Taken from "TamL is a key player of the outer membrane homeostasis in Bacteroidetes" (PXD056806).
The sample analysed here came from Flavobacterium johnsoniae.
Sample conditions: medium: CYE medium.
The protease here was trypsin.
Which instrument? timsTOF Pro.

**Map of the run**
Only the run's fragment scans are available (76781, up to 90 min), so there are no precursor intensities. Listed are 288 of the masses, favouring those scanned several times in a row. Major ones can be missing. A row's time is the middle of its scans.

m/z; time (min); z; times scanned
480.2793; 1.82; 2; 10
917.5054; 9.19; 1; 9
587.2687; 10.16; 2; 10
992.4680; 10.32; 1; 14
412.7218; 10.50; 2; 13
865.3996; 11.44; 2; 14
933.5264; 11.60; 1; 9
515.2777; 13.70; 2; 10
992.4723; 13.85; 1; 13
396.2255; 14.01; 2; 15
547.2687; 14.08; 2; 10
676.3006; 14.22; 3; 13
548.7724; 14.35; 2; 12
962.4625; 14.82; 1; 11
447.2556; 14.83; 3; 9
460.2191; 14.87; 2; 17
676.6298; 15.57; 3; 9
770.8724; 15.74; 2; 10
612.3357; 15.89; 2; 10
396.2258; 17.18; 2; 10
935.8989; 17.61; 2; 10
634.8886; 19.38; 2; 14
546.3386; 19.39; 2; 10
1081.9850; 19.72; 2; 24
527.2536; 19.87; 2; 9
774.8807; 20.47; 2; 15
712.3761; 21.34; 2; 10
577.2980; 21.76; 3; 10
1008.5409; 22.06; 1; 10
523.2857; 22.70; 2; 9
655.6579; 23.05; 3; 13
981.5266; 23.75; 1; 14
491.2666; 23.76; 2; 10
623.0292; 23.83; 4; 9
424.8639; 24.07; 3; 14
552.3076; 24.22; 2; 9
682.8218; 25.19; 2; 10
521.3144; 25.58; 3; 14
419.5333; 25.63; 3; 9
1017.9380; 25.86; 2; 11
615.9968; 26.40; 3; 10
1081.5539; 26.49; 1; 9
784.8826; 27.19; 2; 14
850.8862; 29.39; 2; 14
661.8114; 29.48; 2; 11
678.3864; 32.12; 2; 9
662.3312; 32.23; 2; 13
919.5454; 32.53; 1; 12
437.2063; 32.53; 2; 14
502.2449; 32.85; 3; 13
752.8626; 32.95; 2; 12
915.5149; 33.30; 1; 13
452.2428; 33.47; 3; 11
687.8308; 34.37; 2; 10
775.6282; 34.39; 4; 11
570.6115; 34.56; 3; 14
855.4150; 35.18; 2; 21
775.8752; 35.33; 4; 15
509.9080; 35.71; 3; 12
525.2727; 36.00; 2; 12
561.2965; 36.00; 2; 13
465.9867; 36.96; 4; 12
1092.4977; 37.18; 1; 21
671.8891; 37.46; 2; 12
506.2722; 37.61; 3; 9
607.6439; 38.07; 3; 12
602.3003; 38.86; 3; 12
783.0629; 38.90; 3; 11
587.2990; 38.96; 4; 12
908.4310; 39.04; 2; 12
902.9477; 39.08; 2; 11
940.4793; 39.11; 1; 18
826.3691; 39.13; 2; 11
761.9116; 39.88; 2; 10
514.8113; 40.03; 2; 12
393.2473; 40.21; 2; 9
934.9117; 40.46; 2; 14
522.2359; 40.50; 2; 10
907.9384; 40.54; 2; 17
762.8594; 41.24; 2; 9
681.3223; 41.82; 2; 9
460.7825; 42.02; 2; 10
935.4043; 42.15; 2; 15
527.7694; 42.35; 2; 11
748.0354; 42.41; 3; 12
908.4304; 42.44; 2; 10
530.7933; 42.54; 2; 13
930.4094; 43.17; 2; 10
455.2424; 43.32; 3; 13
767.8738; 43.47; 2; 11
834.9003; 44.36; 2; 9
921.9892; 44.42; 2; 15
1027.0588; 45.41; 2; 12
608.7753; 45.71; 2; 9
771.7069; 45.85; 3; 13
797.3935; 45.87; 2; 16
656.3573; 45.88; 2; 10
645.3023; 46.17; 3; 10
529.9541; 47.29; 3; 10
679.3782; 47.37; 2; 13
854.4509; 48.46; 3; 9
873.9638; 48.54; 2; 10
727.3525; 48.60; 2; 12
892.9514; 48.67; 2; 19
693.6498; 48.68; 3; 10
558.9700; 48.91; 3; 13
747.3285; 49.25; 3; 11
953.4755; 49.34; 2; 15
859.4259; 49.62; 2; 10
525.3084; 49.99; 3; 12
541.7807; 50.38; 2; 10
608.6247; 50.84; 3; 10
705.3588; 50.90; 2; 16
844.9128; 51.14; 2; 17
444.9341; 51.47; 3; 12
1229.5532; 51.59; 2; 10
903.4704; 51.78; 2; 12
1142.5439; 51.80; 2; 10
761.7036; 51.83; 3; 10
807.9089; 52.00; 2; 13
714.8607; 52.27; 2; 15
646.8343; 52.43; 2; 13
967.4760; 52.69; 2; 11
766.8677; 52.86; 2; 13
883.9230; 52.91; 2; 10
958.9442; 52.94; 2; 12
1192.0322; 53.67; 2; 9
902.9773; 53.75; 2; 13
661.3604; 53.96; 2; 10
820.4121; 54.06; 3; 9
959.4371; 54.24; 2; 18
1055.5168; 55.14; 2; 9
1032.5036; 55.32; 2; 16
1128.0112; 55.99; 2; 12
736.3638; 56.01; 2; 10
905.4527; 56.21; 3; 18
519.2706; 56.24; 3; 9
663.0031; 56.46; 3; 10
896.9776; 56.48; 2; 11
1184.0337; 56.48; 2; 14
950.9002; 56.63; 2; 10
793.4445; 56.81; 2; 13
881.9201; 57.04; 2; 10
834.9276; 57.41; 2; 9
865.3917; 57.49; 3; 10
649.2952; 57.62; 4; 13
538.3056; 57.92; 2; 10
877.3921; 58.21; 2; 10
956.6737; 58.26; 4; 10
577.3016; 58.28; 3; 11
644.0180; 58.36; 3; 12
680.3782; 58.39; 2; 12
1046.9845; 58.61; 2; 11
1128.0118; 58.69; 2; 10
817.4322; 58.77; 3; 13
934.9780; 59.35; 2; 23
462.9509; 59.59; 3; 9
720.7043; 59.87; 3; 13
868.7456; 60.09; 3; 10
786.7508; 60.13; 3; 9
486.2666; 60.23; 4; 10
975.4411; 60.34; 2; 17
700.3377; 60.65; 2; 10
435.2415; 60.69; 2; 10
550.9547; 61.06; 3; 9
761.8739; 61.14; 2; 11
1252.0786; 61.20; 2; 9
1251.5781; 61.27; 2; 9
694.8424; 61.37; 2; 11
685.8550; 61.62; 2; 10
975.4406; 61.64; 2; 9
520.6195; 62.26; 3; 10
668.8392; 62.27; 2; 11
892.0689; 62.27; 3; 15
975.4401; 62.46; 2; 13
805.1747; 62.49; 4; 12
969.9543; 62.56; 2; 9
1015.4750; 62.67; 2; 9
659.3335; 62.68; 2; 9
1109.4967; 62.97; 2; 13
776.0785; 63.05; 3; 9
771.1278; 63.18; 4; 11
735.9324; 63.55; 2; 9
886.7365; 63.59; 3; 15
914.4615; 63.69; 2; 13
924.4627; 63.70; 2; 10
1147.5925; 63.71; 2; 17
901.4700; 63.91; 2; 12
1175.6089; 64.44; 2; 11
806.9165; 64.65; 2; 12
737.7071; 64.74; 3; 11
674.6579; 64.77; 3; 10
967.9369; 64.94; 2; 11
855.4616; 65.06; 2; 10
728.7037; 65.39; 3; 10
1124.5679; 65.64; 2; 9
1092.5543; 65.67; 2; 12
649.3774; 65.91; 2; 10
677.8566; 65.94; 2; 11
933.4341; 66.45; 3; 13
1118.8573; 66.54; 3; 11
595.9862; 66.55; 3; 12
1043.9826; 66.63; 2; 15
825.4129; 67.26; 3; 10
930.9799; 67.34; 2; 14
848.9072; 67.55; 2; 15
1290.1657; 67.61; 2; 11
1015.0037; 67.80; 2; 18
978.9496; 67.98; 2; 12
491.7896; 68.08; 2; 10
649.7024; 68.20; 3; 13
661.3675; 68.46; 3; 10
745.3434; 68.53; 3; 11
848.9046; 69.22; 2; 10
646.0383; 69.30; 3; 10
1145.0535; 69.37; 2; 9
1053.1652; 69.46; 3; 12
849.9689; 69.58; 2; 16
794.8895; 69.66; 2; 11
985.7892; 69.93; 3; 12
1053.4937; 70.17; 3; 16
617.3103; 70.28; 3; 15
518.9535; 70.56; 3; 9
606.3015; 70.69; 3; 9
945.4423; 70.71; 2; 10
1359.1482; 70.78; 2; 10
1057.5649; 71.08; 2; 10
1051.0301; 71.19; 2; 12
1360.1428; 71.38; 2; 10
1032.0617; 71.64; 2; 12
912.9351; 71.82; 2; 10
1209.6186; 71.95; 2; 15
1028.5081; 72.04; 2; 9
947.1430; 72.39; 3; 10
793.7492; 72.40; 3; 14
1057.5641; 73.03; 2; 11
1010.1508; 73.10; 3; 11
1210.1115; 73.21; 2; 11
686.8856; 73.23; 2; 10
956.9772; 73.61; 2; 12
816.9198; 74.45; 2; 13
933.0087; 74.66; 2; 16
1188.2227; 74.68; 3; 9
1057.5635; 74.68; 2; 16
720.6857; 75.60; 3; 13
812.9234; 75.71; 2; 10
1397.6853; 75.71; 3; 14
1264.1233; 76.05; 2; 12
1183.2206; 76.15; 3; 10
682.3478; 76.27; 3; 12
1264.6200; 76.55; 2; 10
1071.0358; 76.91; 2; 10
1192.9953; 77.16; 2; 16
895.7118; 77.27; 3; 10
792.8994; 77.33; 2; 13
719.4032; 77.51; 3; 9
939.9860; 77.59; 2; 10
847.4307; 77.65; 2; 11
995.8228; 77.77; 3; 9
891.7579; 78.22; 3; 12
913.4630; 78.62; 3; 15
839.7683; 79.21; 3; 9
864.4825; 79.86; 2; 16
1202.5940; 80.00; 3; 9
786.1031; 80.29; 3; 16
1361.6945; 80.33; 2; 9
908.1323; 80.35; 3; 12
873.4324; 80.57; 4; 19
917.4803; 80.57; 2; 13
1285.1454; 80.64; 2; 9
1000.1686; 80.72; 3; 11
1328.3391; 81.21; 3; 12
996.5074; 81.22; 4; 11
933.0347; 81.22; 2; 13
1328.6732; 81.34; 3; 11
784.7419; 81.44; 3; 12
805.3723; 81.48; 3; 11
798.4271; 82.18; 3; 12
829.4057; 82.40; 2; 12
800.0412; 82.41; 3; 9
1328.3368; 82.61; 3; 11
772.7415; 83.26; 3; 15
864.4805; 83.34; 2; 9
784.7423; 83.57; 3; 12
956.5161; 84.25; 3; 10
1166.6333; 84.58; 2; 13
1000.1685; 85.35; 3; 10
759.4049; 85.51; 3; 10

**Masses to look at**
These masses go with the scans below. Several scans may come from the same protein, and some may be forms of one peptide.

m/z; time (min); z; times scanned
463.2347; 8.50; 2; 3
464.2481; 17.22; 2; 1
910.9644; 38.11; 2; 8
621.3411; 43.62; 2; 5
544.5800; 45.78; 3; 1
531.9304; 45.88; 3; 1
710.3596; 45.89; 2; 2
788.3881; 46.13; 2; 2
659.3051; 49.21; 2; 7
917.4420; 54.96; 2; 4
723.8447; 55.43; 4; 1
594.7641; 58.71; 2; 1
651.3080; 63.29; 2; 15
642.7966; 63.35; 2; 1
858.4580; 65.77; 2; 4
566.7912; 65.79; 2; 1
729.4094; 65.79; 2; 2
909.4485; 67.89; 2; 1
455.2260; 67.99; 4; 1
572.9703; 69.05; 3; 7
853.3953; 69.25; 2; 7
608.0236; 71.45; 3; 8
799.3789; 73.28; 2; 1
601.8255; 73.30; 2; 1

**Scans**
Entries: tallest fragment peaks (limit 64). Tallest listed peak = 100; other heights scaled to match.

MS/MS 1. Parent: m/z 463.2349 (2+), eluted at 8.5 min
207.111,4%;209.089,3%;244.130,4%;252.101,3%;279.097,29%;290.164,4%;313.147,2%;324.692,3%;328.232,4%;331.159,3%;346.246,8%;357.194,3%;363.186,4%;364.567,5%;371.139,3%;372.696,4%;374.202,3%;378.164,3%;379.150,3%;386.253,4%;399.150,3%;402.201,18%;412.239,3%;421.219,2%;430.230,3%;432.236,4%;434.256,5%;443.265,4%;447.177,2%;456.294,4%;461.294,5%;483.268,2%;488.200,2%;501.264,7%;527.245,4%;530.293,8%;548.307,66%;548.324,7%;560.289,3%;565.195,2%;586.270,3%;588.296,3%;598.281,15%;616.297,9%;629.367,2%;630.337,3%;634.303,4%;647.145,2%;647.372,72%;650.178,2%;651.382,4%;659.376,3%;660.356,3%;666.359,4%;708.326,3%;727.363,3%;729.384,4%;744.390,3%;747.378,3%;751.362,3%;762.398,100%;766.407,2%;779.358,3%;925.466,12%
Marked peaks:
346.25: y3 +KAK
548.31: y5 +SD
647.37: y6 +V
762.40: y7 +D
279.10: b2 +YD
378.16: b3 +V
708.33: b6 +SDK
779.36: b7 +A
328.23: y3-H2O
443.27: y4-H2O
530.29: y5-H2O
629.37: y6-H2O
630.34: y6-NH3
744.39: y7-H2O
372.70: y7-H2O++
751.36: a7
925.47: p
244.13: internal-DK
331.16: internal-SDK
402.20: internal-SDKA
430.23: internal-VSDK
Top hit: YDVSDKAK (99%)
Protein: Chemotaxis protein MotB (SAMN05444388_11065, A0A1M5SNU0)

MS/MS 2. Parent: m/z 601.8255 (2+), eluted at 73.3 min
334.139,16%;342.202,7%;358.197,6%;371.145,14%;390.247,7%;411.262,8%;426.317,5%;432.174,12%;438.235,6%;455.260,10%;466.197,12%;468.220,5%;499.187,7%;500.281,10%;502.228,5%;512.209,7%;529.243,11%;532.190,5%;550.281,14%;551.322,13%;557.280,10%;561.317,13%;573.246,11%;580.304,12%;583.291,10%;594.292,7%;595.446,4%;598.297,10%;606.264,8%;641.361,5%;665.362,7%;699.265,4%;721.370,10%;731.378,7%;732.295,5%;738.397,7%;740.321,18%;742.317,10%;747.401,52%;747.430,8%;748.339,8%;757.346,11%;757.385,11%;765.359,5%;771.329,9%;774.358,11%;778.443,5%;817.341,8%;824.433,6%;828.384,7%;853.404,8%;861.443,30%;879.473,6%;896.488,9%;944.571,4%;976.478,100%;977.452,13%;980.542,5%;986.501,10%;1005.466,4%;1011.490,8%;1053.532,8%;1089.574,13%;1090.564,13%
Marked peaks:
561.32: y5
747.40: y6 +W
861.44: y7 +N
976.48: y8 +D
1089.57: y9 +L
342.20: b3 +ILD
757.35: b6 +NWD
438.24: b4-H2O
740.32: b6-NH3
853.40: b7-NH3
502.23: internal-WDLS
529.24: internal-LDNW
Top hit: ILDNWDLSVK (99%)
Protein: Chemotaxis protein MotB (SAMN05444388_11065, A0A1M5SNU0)

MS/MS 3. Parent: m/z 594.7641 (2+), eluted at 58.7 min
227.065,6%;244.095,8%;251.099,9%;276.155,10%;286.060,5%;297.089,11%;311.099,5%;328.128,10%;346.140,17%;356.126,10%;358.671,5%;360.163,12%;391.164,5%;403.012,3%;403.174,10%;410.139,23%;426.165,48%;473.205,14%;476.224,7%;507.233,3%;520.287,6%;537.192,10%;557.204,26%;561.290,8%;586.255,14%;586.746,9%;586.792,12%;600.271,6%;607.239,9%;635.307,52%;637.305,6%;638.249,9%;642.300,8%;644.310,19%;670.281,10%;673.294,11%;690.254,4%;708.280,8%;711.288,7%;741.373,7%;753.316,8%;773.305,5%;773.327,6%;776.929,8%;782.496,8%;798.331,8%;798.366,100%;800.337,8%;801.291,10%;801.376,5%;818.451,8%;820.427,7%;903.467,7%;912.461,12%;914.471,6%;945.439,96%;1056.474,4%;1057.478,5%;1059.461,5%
Marked peaks:
276.16: y2 +EK
520.29: y4 +MI
635.31: y5 +D
798.37: y6 +Y
945.44: y7 +F
244.10: b2 +DQ
391.16: b3 +F
1056.47: y8-NH3
227.07: b2-NH3
537.19: b4-NH3
586.26: p-NH3++
410.14: internal-YDM
426.17: internal-FYD
557.20: internal-FYDM
1057.48: y8-NH3 isotope
Top hit: DQFYDMIEK (99%)
Protein: Chemotaxis protein MotB (SAMN05444388_11065, A0A1M5SNU0)

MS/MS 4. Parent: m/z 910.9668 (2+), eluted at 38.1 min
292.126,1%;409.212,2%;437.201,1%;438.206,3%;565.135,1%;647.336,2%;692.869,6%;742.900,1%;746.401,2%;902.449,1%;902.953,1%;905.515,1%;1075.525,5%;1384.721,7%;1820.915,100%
Marked peaks:
1075.53: y10
1384.72: y13 +PLV
692.87: y13++
437.20: b4
647.34: b6 +PL
746.40: b7 +V
902.45: p-NH3++
1820.92: p
902.95: p-NH3++ isotope
Top hit: SSYVPLVANDSAENKAR (60%)
Protein: Chemotaxis protein MotB (SAMN05444388_11065, A0A1M5SNU0), if the peptide is right

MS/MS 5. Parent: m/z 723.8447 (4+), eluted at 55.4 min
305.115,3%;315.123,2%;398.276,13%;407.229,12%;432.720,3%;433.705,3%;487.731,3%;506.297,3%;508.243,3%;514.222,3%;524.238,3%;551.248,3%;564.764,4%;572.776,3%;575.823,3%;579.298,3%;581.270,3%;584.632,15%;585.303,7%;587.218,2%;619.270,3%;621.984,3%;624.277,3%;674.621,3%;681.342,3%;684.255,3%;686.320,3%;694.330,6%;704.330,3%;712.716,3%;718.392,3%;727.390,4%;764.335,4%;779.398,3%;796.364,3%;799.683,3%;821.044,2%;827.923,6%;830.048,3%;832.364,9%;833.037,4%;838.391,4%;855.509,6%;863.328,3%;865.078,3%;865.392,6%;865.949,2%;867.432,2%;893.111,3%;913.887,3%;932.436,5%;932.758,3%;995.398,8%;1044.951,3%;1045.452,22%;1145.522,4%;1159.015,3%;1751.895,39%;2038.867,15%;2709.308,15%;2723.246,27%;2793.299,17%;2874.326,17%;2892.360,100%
Marked peaks:
407.23: y3 +PYK
506.30: y4 +V
487.73: y8++
913.89: y15++
2038.87: y17 +PD
832.36: y21+++
865.39: y22+++ +V
2793.30: y24 +AK
398.28: b4
796.36: b21+++
2892.36: p
Top hit: VAKVVNDKPDFEC[+57.0215]MVEGHTDDVPYK (90%)
Protein: Chemotaxis protein MotB (SAMN05444388_11065, A0A1M5SNU0)

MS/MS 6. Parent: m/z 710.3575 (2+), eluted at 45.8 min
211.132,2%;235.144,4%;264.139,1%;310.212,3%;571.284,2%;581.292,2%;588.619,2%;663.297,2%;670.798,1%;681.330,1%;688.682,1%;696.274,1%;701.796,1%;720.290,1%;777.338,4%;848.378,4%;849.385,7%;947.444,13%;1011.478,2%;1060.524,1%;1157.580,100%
Marked peaks:
663.30: y6
777.34: y7 +N
848.38: y8 +A
947.44: y9 +V
1060.52: y10 +L
1157.58: y11 +P
235.14: a2
310.21: internal-VPL
Top hit: YVPLVANDSAENK (99%)
Protein: Chemotaxis protein MotB (SAMN05444388_11065, A0A1M5SNU0)

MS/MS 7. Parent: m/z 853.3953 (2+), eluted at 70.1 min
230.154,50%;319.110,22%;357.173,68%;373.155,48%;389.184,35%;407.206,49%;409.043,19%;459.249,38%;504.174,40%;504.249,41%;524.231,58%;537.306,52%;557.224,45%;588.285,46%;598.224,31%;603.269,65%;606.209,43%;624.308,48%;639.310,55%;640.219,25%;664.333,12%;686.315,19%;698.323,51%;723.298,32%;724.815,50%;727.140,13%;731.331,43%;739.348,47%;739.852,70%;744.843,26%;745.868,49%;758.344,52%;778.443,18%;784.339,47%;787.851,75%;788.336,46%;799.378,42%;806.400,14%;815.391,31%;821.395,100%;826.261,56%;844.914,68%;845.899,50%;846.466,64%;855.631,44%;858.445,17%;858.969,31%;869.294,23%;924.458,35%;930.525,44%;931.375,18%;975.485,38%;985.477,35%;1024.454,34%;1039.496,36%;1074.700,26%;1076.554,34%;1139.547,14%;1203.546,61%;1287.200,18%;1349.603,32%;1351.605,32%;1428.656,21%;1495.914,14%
Marked peaks:
407.21: y3 +EMK
664.33: y5 +EK
924.46: y7 +M[+15.9949]I
1039.50: y8 +D
1349.60: y10 +FY
739.35: y11++ +Q
357.17: b3 +IDQ
504.25: b4 +F
1428.66: b11
389.18: y3-H2O
975.49: y8-CH4SO
787.85: y12-H2O++
788.34: y12-NH3++
1024.45: b8-H2O
821.40: p-CH4SO++
739.85: y11++ isotope
Top hit: IDQFYDM[+15.9949]IEKEMK (98%)
Protein: Chemotaxis protein MotB (SAMN05444388_11065, A0A1M5SNU0)

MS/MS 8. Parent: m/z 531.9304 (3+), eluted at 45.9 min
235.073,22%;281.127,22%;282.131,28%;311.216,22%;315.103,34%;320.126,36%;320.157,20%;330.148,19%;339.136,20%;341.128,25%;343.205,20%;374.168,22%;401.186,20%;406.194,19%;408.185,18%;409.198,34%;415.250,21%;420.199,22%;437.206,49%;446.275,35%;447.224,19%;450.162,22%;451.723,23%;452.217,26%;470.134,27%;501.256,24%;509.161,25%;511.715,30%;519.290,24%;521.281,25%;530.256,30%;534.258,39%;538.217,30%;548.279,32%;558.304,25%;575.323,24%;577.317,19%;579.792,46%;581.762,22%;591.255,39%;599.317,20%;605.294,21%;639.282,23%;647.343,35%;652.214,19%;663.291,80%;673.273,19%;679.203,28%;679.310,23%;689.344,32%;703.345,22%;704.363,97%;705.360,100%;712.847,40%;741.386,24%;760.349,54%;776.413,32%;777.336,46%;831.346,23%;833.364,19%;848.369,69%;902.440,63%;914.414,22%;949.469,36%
Against scan 6, the neutral mass is about 174.07 Da heavier. Recurring here: scan 6's y6, y7 and y8.
Marked peaks:
663.29: y6
777.34: y7 +N
848.37: y8 +A
437.21: b4
534.26: b5 +P
647.34: b6 +L
530.26: y5-H2O
831.35: y8-NH3
320.13: b3-H2O
447.22: internal-SYVP
Top hit: SSYVPLVANDSAENK (90%)
Protein: Chemotaxis protein MotB (SAMN05444388_11065, A0A1M5SNU0)

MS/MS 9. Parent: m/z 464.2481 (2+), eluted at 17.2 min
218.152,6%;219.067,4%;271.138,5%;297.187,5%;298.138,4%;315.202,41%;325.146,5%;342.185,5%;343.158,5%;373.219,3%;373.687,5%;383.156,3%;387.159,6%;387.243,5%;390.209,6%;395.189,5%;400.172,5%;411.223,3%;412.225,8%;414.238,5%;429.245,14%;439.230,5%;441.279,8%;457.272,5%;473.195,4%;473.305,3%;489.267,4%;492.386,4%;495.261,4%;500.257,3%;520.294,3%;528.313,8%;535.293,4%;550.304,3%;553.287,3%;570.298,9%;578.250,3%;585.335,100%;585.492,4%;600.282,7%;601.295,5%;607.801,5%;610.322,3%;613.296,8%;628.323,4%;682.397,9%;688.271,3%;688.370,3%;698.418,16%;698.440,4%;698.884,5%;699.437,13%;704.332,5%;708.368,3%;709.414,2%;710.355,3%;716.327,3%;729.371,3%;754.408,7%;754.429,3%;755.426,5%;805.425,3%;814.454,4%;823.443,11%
Marked peaks:
218.15: y2 +AK
315.20: y3 +P
429.25: y4 +N
528.31: y5 +V
585.34: y6 +G
698.42: y7 +L
343.16: b3 +NDL
613.30: b6 +GVN
710.36: b7 +P
412.23: y4-NH3
325.15: b3-H2O
383.16: b4-NH3
271.14: internal-GVN
Top hit: NDLGVNPAK (99%)
Protein: Chemotaxis protein MotB (SAMN05444388_11065, A0A1M5SNU0)

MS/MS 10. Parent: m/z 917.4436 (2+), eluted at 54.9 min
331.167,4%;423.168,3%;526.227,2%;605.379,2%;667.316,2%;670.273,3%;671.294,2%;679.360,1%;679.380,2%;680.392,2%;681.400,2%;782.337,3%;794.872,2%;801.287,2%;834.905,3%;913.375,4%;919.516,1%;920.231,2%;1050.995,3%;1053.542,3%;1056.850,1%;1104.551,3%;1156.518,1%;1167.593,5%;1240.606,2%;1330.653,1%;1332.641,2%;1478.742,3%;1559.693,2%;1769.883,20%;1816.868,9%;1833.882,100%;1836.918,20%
Marked peaks:
679.38: y5
1167.59: y9
1330.65: y10 +Y
667.32: b5
782.34: b6 +D
913.38: b7 +M
1559.69: b12
794.87: y12-NH3++
Top hit: IDQFYDMIEKEM[+15.9949]KK (85%)
Protein: Chemotaxis protein MotB (SAMN05444388_11065, A0A1M5SNU0)

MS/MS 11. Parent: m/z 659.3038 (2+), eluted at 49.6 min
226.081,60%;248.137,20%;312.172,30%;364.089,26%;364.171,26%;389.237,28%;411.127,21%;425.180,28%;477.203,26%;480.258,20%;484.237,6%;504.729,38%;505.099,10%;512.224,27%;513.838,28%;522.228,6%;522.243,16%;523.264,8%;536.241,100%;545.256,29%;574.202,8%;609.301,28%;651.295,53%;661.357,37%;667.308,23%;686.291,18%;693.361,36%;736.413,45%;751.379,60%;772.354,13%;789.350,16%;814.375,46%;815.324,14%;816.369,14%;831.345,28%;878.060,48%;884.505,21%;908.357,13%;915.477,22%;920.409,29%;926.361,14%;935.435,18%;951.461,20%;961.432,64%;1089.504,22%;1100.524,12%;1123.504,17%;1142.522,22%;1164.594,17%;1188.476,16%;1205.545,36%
Marked peaks:
389.24: y3 +IEK
651.30: y5 +DM[+15.9949]
814.38: y6 +Y
961.43: y7 +F
1089.50: y8 +Q
545.26: y8++
667.31: b5
536.24: y8-H2O++
Top hit: IDQFYDM[+15.9949]IEK (99%)
Protein: Chemotaxis protein MotB (SAMN05444388_11065, A0A1M5SNU0)

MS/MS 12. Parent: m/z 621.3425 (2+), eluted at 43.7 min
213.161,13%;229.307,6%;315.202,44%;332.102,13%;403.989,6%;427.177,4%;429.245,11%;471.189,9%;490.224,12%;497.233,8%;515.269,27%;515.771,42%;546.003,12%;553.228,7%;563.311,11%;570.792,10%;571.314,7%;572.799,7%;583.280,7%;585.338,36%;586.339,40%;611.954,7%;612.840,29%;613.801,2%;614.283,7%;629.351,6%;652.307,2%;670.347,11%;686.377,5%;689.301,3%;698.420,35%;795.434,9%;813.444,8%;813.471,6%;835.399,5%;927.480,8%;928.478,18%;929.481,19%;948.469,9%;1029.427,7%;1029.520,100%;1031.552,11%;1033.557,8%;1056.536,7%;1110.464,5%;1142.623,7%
Compared with scan 9, this peptide measures about 314.19 Da heavier. Shared peaks include that scan's y3, y4, y6 and y7. Shifted by that mass: that scan's b6 to 927.48 (b9 here).
Marked peaks:
315.20: y3 +PAK
429.25: y4 +N
585.34: y6 +GV
698.42: y7 +L
928.48: y9 +N[+0.9840]D
1029.52: y10 +T
515.27: y10++
1142.62: y11 +L
213.16: b2 +VL
813.44: b8
927.48: b9 +N
795.43: b8-H2O
929.48: y9 isotope
Top hit: VLTN[+0.9840]DLGVNPAK (99%)
Protein: Chemotaxis protein MotB (SAMN05444388_11065, A0A1M5SNU0)

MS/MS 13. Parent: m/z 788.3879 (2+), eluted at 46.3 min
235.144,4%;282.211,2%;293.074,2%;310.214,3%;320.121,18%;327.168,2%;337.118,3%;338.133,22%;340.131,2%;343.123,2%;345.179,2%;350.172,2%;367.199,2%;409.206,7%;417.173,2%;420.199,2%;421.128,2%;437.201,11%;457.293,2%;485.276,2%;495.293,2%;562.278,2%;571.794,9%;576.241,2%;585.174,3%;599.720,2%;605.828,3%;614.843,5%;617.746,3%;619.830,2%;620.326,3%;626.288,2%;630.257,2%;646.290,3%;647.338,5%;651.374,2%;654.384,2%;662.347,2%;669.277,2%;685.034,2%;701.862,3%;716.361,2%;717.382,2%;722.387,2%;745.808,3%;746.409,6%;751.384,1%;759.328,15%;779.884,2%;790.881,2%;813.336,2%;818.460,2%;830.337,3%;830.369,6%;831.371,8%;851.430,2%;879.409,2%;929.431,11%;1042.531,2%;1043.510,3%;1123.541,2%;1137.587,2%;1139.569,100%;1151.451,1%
Marked peaks:
759.33: y7
830.37: y8 +A
929.43: y9 +V
1042.53: y10 +L
1139.57: y11 +P
619.83: y12++ +V
338.13: b3 +SSY
437.20: b4 +V
647.34: b6 +PL
746.41: b7 +V
813.34: y8-NH3
320.12: b3-H2O
409.21: a4
779.88: p-NH3++
310.21: internal-VPL
350.17: internal-SYV
495.29: internal-PLVAN
620.33: y12++ isotope
Top hit: SSYVPLVANDS[-18.0106]AENK (15%); SSYVPLVAND[-18.0106]SAENK (15%); SSYVPLVANDSAE[-18.0106]NK (10%)
Localization is not certain.
Protein: Chemotaxis protein MotB (SAMN05444388_11065, A0A1M5SNU0), if the peptide is right

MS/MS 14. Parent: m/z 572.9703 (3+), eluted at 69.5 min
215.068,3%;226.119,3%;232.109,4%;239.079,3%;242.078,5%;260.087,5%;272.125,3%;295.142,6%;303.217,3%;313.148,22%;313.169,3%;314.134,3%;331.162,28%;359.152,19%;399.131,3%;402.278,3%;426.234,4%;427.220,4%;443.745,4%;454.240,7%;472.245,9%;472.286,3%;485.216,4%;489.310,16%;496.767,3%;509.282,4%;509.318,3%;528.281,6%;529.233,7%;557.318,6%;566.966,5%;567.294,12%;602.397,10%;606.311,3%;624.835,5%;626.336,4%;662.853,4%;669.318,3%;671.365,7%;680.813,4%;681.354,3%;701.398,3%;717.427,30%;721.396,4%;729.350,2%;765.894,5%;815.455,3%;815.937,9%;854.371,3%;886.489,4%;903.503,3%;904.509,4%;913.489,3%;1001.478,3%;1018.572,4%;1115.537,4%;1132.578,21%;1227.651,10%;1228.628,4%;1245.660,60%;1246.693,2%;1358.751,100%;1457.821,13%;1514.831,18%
Marked peaks:
303.22: y2 +KR
402.28: y3 +V
489.31: y4 +S
602.40: y5 +L
717.43: y6 +D
903.50: y7 +W
509.28: y8++ +N
1132.58: y9 +D
1245.66: y10 +L
1358.75: y11 +I
1457.82: y12 +V
1514.83: y13 +G
260.09: b3 +SN[+0.9840]G
359.15: b4 +V
472.25: b5 +I
472.29: y4-NH3
886.49: y7-NH3
443.75: y7-NH3++
1115.54: y9-NH3
1227.65: y10-H2O
1228.63: y10-NH3
671.37: y11-NH3++
242.08: b3-H2O
331.16: a4
566.97: p-H2O+++
567.29: p-NH3+++
272.13: internal-N[+0.9840]GV
Top hit: SN[+0.9840]GVILDNWDLSVKR (95%)
Protein: Chemotaxis protein MotB (SAMN05444388_11065, A0A1M5SNU0)

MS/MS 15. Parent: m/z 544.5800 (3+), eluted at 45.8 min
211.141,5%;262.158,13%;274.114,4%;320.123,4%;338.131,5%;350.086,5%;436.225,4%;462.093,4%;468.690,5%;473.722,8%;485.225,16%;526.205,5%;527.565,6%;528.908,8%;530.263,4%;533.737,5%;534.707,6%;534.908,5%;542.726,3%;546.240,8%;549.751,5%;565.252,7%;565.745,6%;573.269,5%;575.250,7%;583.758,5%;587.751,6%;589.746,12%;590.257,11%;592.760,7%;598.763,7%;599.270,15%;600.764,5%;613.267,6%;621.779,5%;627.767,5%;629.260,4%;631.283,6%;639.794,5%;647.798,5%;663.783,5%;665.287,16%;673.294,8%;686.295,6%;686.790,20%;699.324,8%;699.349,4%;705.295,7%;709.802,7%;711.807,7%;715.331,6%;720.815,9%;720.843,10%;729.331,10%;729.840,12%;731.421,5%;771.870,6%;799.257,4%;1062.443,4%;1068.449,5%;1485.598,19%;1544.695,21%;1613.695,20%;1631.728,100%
Marked peaks: none made
Top hit: unidentified

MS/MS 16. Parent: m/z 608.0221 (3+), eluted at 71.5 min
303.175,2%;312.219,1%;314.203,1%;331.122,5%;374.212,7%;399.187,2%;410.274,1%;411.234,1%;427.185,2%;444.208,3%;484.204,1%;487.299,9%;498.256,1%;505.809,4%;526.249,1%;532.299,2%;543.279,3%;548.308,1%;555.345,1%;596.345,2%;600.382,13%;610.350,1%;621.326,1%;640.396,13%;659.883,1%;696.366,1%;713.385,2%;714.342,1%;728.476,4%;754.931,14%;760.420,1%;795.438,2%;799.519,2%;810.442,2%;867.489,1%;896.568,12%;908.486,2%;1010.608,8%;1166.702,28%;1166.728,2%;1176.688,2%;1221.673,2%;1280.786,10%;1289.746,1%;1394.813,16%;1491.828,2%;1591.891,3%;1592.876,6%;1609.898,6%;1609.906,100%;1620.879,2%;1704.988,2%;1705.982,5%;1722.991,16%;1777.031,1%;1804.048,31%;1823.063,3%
Marked peaks:
303.18: y3 +AGR
374.21: y4 +A
487.30: y5 +I
600.38: y6 +L
728.48: y7 +K
799.52: y8 +A
896.57: y9 +P
1010.61: y10 +N
505.81: y10++
555.35: y11++ +V
1166.70: y12 +G
640.40: y13++ +L
1394.81: y14 +D
754.93: y15++ +N
1609.91: y16 +T
1722.99: y17 +L
314.20: b3 +VLT
543.28: b5 +ND
713.39: b7 +LG
1491.83: y15-NH3
1591.89: y16-H2O
1592.88: y16-NH3
1704.99: y17-H2O
526.25: b5-NH3
908.49: b9-H2O
410.27: internal-PAKL
411.23: internal-NPAK
444.21: internal-LTND
Top hit: VLTNDLGVNPAKLIAAGR (99%)
Protein: Chemotaxis protein MotB (SAMN05444388_11065, A0A1M5SNU0)

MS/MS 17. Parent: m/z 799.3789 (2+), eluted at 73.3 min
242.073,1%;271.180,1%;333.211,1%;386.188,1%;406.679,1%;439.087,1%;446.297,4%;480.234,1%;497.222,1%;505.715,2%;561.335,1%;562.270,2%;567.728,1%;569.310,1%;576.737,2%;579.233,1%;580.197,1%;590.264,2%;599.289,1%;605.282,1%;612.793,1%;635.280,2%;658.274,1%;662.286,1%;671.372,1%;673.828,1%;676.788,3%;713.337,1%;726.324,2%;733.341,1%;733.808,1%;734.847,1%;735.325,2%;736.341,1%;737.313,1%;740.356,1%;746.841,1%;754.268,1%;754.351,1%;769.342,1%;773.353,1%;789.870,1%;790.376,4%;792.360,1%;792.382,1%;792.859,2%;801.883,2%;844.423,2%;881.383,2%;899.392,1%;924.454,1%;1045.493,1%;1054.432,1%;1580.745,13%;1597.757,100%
Marked peaks:
333.21: y3 +SVK
446.30: y4 +L
561.34: y5 +D
737.31: b7
844.42: y7-NH3
242.07: b3-NH3
790.38: p-H2O++
1597.76: p
Top hit: SNGVILDNWDLSVK and a calcium ion in place of two protons (+37.947 Da), position not fixed by the fragments (40%)
Protein: Chemotaxis protein MotB (SAMN05444388_11065, A0A1M5SNU0), if the peptide is right

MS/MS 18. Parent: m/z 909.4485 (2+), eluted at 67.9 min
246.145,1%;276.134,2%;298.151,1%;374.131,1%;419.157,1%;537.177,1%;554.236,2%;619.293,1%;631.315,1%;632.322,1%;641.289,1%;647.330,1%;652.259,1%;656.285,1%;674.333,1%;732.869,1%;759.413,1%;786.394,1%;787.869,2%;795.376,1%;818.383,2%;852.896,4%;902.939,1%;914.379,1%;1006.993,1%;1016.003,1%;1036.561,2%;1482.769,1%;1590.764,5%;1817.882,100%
Marked peaks:
1036.56: y8
795.38: y12++
852.90: y13++ +D
786.39: y12-H2O++
1817.88: p
Top hit: IDQFYDMIEKEMKK (60%)
Protein: Chemotaxis protein MotB (SAMN05444388_11065, A0A1M5SNU0), if the peptide is right

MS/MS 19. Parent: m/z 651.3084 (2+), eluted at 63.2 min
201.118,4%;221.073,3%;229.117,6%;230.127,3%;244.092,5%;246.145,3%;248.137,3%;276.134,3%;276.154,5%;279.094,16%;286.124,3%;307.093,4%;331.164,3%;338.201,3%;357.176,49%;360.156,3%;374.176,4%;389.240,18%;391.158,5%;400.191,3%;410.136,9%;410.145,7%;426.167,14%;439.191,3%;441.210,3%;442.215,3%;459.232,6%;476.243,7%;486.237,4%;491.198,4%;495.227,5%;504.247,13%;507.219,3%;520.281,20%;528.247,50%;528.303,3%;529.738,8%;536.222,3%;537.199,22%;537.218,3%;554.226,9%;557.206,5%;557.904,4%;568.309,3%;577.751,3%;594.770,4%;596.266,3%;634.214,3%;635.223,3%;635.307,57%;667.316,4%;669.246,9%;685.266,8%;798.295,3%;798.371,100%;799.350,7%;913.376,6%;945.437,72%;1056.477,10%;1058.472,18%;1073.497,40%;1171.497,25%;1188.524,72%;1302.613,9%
Compared with scan 11, the neutral mass is about 15.99 Da lighter. The peaks in common include that scan's b5 and y3. Moved by the same mass: that scan's y5 to 635.31, y6 to 798.37, y7 to 945.44, y8 to 1073.50.
Marked peaks:
276.15: y2 +EK
389.24: y3 +I
520.28: y4 +M
635.31: y5 +D
798.37: y6 +Y
945.44: y7 +F
1073.50: y8 +Q
1188.52: y9 +D
594.77: y9++
229.12: b2 +ID
357.18: b3 +Q
504.25: b4 +F
667.32: b5 +Y
913.38: b7 +DM
1056.48: y8-NH3
528.25: y8-H2O++
1171.50: y9-NH3
486.24: b4-H2O
244.09: internal-DQ
276.13: internal-QF
360.16: internal-DMI
374.18: internal-MIE
391.16: internal-DQF
410.14: internal-YDM
426.17: internal-FYD
554.23: internal-DQFY
557.21: internal-FYDM
Top hit: IDQFYDMIEK (99%)
Protein: Chemotaxis protein MotB (SAMN05444388_11065, A0A1M5SNU0)

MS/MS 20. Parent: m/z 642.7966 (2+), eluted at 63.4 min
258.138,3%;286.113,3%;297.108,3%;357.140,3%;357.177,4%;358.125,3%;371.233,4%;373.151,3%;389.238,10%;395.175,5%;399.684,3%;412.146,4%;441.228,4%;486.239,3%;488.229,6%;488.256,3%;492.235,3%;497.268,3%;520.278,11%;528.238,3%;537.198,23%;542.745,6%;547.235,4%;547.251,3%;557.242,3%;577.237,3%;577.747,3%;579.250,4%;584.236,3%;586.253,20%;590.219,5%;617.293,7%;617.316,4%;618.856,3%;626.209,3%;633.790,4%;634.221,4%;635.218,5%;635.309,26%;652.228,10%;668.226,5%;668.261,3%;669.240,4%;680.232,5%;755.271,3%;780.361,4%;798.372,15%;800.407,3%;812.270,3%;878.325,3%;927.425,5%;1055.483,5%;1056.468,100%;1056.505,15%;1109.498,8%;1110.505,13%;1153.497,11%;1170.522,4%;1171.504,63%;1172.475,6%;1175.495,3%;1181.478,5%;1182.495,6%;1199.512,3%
Relative to scan 19, this peptide measures about 17.02 Da lighter. The peaks in common include that scan's y3, y4, y5 and y6. Shifted by that mass, divided by the ion's charge: that scan's y8 to 1056.47, y9 to 1171.50, y9++ to 586.25.
Marked peaks:
389.24: y3 +IEK
520.28: y4 +M
635.31: y5 +D
798.37: y6 +Y
399.68: y6++
1056.47: y8 +Q[-17.0265]F
1171.50: y9 +D
586.25: y9++
371.23: y3-H2O
617.29: y5-H2O
780.36: y6-H2O
927.43: y7-H2O
1153.50: y9-H2O
577.24: y9-H2O++
577.75: y9-NH3++
878.33: b7-H2O
633.79: p-H2O++
537.20: internal-DQ[-17.0265]FY
Top hit: IDQ[-17.0265]FYDMIEK (60%)
Protein: Chemotaxis protein MotB (SAMN05444388_11065, A0A1M5SNU0), if the peptide is right

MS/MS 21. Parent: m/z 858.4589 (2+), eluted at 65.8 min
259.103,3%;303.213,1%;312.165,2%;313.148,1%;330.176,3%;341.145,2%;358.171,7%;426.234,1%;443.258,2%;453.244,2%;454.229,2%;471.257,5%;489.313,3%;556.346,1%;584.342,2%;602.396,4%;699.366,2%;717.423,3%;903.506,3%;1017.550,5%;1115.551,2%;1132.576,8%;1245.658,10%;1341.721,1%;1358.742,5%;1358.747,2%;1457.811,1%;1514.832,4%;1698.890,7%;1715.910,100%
Relative to scan 14, this peptide measures about 0.99 Da lighter. Recurring here: scan 14's y5, y6, y7, y9, y10, y11, y12 and y13. Moved by the same mass: that scan's b3 to 259.10, b4 to 358.17, b5 to 471.26.
Marked peaks:
303.21: y2 +KR
489.31: y4 +SV
602.40: y5 +L
717.42: y6 +D
903.51: y7 +W
1017.55: y8 +N
1132.58: y9 +D
1245.66: y10 +L
1358.74: y11 +I
1457.81: y12 +V
1514.83: y13 +G
259.10: b3 +SNG
358.17: b4 +V
471.26: b5 +I
584.34: b6 +L
699.37: b7 +D
1115.55: y9-NH3
1341.72: y11-NH3
341.15: b4-NH3
453.24: b5-H2O
454.23: b5-NH3
330.18: a4
443.26: a5
556.35: a6
1715.91: p
Top hit: SNGVILDNWDLSVKR (99%)
Protein: Chemotaxis protein MotB (SAMN05444388_11065, A0A1M5SNU0)

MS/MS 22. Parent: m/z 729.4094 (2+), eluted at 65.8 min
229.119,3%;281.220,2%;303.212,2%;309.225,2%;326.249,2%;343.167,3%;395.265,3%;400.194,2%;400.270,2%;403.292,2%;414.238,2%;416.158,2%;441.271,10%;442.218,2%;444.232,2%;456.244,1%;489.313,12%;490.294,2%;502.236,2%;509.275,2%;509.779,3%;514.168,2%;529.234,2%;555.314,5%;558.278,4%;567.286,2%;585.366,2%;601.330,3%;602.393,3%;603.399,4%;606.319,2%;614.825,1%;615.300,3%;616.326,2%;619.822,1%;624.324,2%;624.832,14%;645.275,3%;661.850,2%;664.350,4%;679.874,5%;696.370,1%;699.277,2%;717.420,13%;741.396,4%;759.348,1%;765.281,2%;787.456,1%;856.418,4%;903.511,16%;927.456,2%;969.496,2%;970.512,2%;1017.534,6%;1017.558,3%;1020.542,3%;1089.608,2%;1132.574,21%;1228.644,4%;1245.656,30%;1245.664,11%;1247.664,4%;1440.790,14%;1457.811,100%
Compared with scan 21, this peptide measures about 258.10 Da lighter. The peaks in common include that scan's y2, y4, y5, y6, y7, y8, y9 and y10. Moved by the same mass: that scan's b6 to 326.25 (b3 here), b7 to 441.27 (b4 here).
Marked peaks:
303.21: y2 +KR
489.31: y4 +SV
602.39: y5 +L
717.42: y6 +D
903.51: y7 +W
1017.56: y8 +N
509.28: y8++
1132.57: y9 +D
1245.66: y10 +L
679.87: y11++ +I
326.25: b3 +VIL
441.27: b4 +D
555.31: b5 +N
741.40: b6 +W
856.42: b7 +D
969.50: b8 +L
585.37: y5-NH3
558.28: y9-NH3++
1228.64: y10-NH3
614.83: y10-NH3++
1457.81: p
416.16: internal-DNW
456.24: internal-ILDN
Top hit: VILDNWDLSVKR (99%)
Protein: Chemotaxis protein MotB (SAMN05444388_11065, A0A1M5SNU0)

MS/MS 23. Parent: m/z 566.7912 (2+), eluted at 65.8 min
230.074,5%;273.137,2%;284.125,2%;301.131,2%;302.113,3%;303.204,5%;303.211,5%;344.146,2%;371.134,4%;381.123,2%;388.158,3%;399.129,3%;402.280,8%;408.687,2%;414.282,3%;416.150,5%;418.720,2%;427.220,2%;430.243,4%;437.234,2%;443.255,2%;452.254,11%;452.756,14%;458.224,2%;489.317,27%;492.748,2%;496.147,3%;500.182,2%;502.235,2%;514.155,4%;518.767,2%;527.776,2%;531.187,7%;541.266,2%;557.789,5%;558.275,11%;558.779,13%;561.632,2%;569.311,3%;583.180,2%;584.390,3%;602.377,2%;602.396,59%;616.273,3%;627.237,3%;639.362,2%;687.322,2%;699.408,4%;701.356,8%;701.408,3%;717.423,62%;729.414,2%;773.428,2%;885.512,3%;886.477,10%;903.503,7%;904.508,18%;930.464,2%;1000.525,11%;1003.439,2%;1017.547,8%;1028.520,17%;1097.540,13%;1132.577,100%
Against scan 22, the neutral mass is about 325.24 Da lighter. The peaks in common include scan 22's y2, y4, y5, y6, y7 and y8. Shifted by that mass: that scan's b5 to 230.07 (b2 here), b6 to 416.15 (b3 here), b7 to 531.19 (b4 here).
Marked peaks:
303.21: y2 +KR
402.28: y3 +V
489.32: y4 +S
602.40: y5 +L
717.42: y6 +D
903.50: y7 +W
452.25: y7++
1017.55: y8 +N
230.07: b2 +DN
416.15: b3 +W
531.19: b4 +D
584.39: y5-H2O
699.41: y6-H2O
886.48: y7-NH3
443.26: y7-H2O++
1000.53: y8-NH3
399.13: b3-NH3
514.16: b4-NH3
627.24: b5-NH3
388.16: a3
557.79: p-H2O++
558.28: p-NH3++
1132.58: p
301.13: internal-NW
302.11: internal-WD
558.78: p-NH3++ isotope
Top hit: DNWDLSVKR (99%)
Protein: Chemotaxis protein MotB (SAMN05444388_11065, A0A1M5SNU0)

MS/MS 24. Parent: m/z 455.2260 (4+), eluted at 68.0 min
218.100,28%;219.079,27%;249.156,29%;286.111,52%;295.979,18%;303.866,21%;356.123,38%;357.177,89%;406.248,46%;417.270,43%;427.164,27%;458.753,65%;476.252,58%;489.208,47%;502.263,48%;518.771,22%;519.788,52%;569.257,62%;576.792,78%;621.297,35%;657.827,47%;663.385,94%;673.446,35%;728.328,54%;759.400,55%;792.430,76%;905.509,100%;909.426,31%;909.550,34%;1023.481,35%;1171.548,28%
Relative to scan 19, this peptide measures about 516.27 Da heavier. Recurring here: scan 19's b3. Moved by the same mass: that scan's y2 to 792.43 (y6 here), y3 to 905.51 (y7 here).
Marked peaks:
406.25: y3 +MKK
663.39: y5 +KE
792.43: y6 +E
905.51: y7 +I
657.83: y10++ +YDM
357.18: b3 +IDQ
Top hit: IDQFYDMIEKEMKK (99%)
Protein: Chemotaxis protein MotB (SAMN05444388_11065, A0A1M5SNU0)

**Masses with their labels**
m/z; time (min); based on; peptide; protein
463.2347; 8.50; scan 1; YDVSDKAK; Chemotaxis protein MotB (A0A1M5SNU0)
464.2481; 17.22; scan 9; NDLGVNPAK; Chemotaxis protein MotB (A0A1M5SNU0)
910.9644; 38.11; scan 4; SSYVPLVANDSAENKAR (uncertain); Chemotaxis protein MotB (A0A1M5SNU0), if the peptide is right
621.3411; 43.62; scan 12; VLTN[+0.9840]DLGVNPAK; Chemotaxis protein MotB (A0A1M5SNU0)
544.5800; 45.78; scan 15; unlabelled; -
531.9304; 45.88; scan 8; SSYVPLVANDSAENK; Chemotaxis protein MotB (A0A1M5SNU0)
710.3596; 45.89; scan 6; YVPLVANDSAENK; Chemotaxis protein MotB (A0A1M5SNU0)
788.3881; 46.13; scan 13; SSYVPLVANDS[-18.0106]AENK (only a guess); Chemotaxis protein MotB (A0A1M5SNU0), if the peptide is right
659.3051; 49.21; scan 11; IDQFYDM[+15.9949]IEK; Chemotaxis protein MotB (A0A1M5SNU0)
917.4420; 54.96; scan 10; IDQFYDMIEKEM[+15.9949]KK; Chemotaxis protein MotB (A0A1M5SNU0)
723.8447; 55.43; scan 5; VAKVVNDKPDFEC[+57.0215]MVEGHTDDVPYK; Chemotaxis protein MotB (A0A1M5SNU0)
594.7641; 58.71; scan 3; DQFYDMIEK; Chemotaxis protein MotB (A0A1M5SNU0)
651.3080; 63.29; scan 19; IDQFYDMIEK; Chemotaxis protein MotB (A0A1M5SNU0)
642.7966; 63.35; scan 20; IDQ[-17.0265]FYDMIEK (uncertain); Chemotaxis protein MotB (A0A1M5SNU0), if the peptide is right
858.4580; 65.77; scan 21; SNGVILDNWDLSVKR; Chemotaxis protein MotB (A0A1M5SNU0)
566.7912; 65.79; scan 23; DNWDLSVKR; Chemotaxis protein MotB (A0A1M5SNU0)
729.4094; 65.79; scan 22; VILDNWDLSVKR; Chemotaxis protein MotB (A0A1M5SNU0)
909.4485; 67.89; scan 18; IDQFYDMIEKEMKK (uncertain); Chemotaxis protein MotB (A0A1M5SNU0), if the peptide is right
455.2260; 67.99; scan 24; IDQFYDMIEKEMKK; Chemotaxis protein MotB (A0A1M5SNU0)
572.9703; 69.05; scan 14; SN[+0.9840]GVILDNWDLSVKR; Chemotaxis protein MotB (A0A1M5SNU0)
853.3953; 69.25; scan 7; IDQFYDM[+15.9949]IEKEMK; Chemotaxis protein MotB (A0A1M5SNU0)
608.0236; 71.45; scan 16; VLTNDLGVNPAKLIAAGR; Chemotaxis protein MotB (A0A1M5SNU0)
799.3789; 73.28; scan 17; SNGVILDNWDLSVK + a calcium ion in place of two protons (+37.947 Da) (site open) (only a guess); Chemotaxis protein MotB (A0A1M5SNU0), if the peptide is right
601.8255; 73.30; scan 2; ILDNWDLSVK; Chemotaxis protein MotB (A0A1M5SNU0)

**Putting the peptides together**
- Scans 1, 2, 3, 5, 6, 7, 8, 9, 10, 11, 12, 14, 16, 19, 21, 22, 23 and 24: 15 peptides of Chemotaxis protein MotB (SAMN05444388_11065, A0A1M5SNU0). These scans cover residues 156-163, 169-208, 215-247 and 261-274 of its 277 residues. Scans 4, 13, 17, 18 and 20 may belong here too.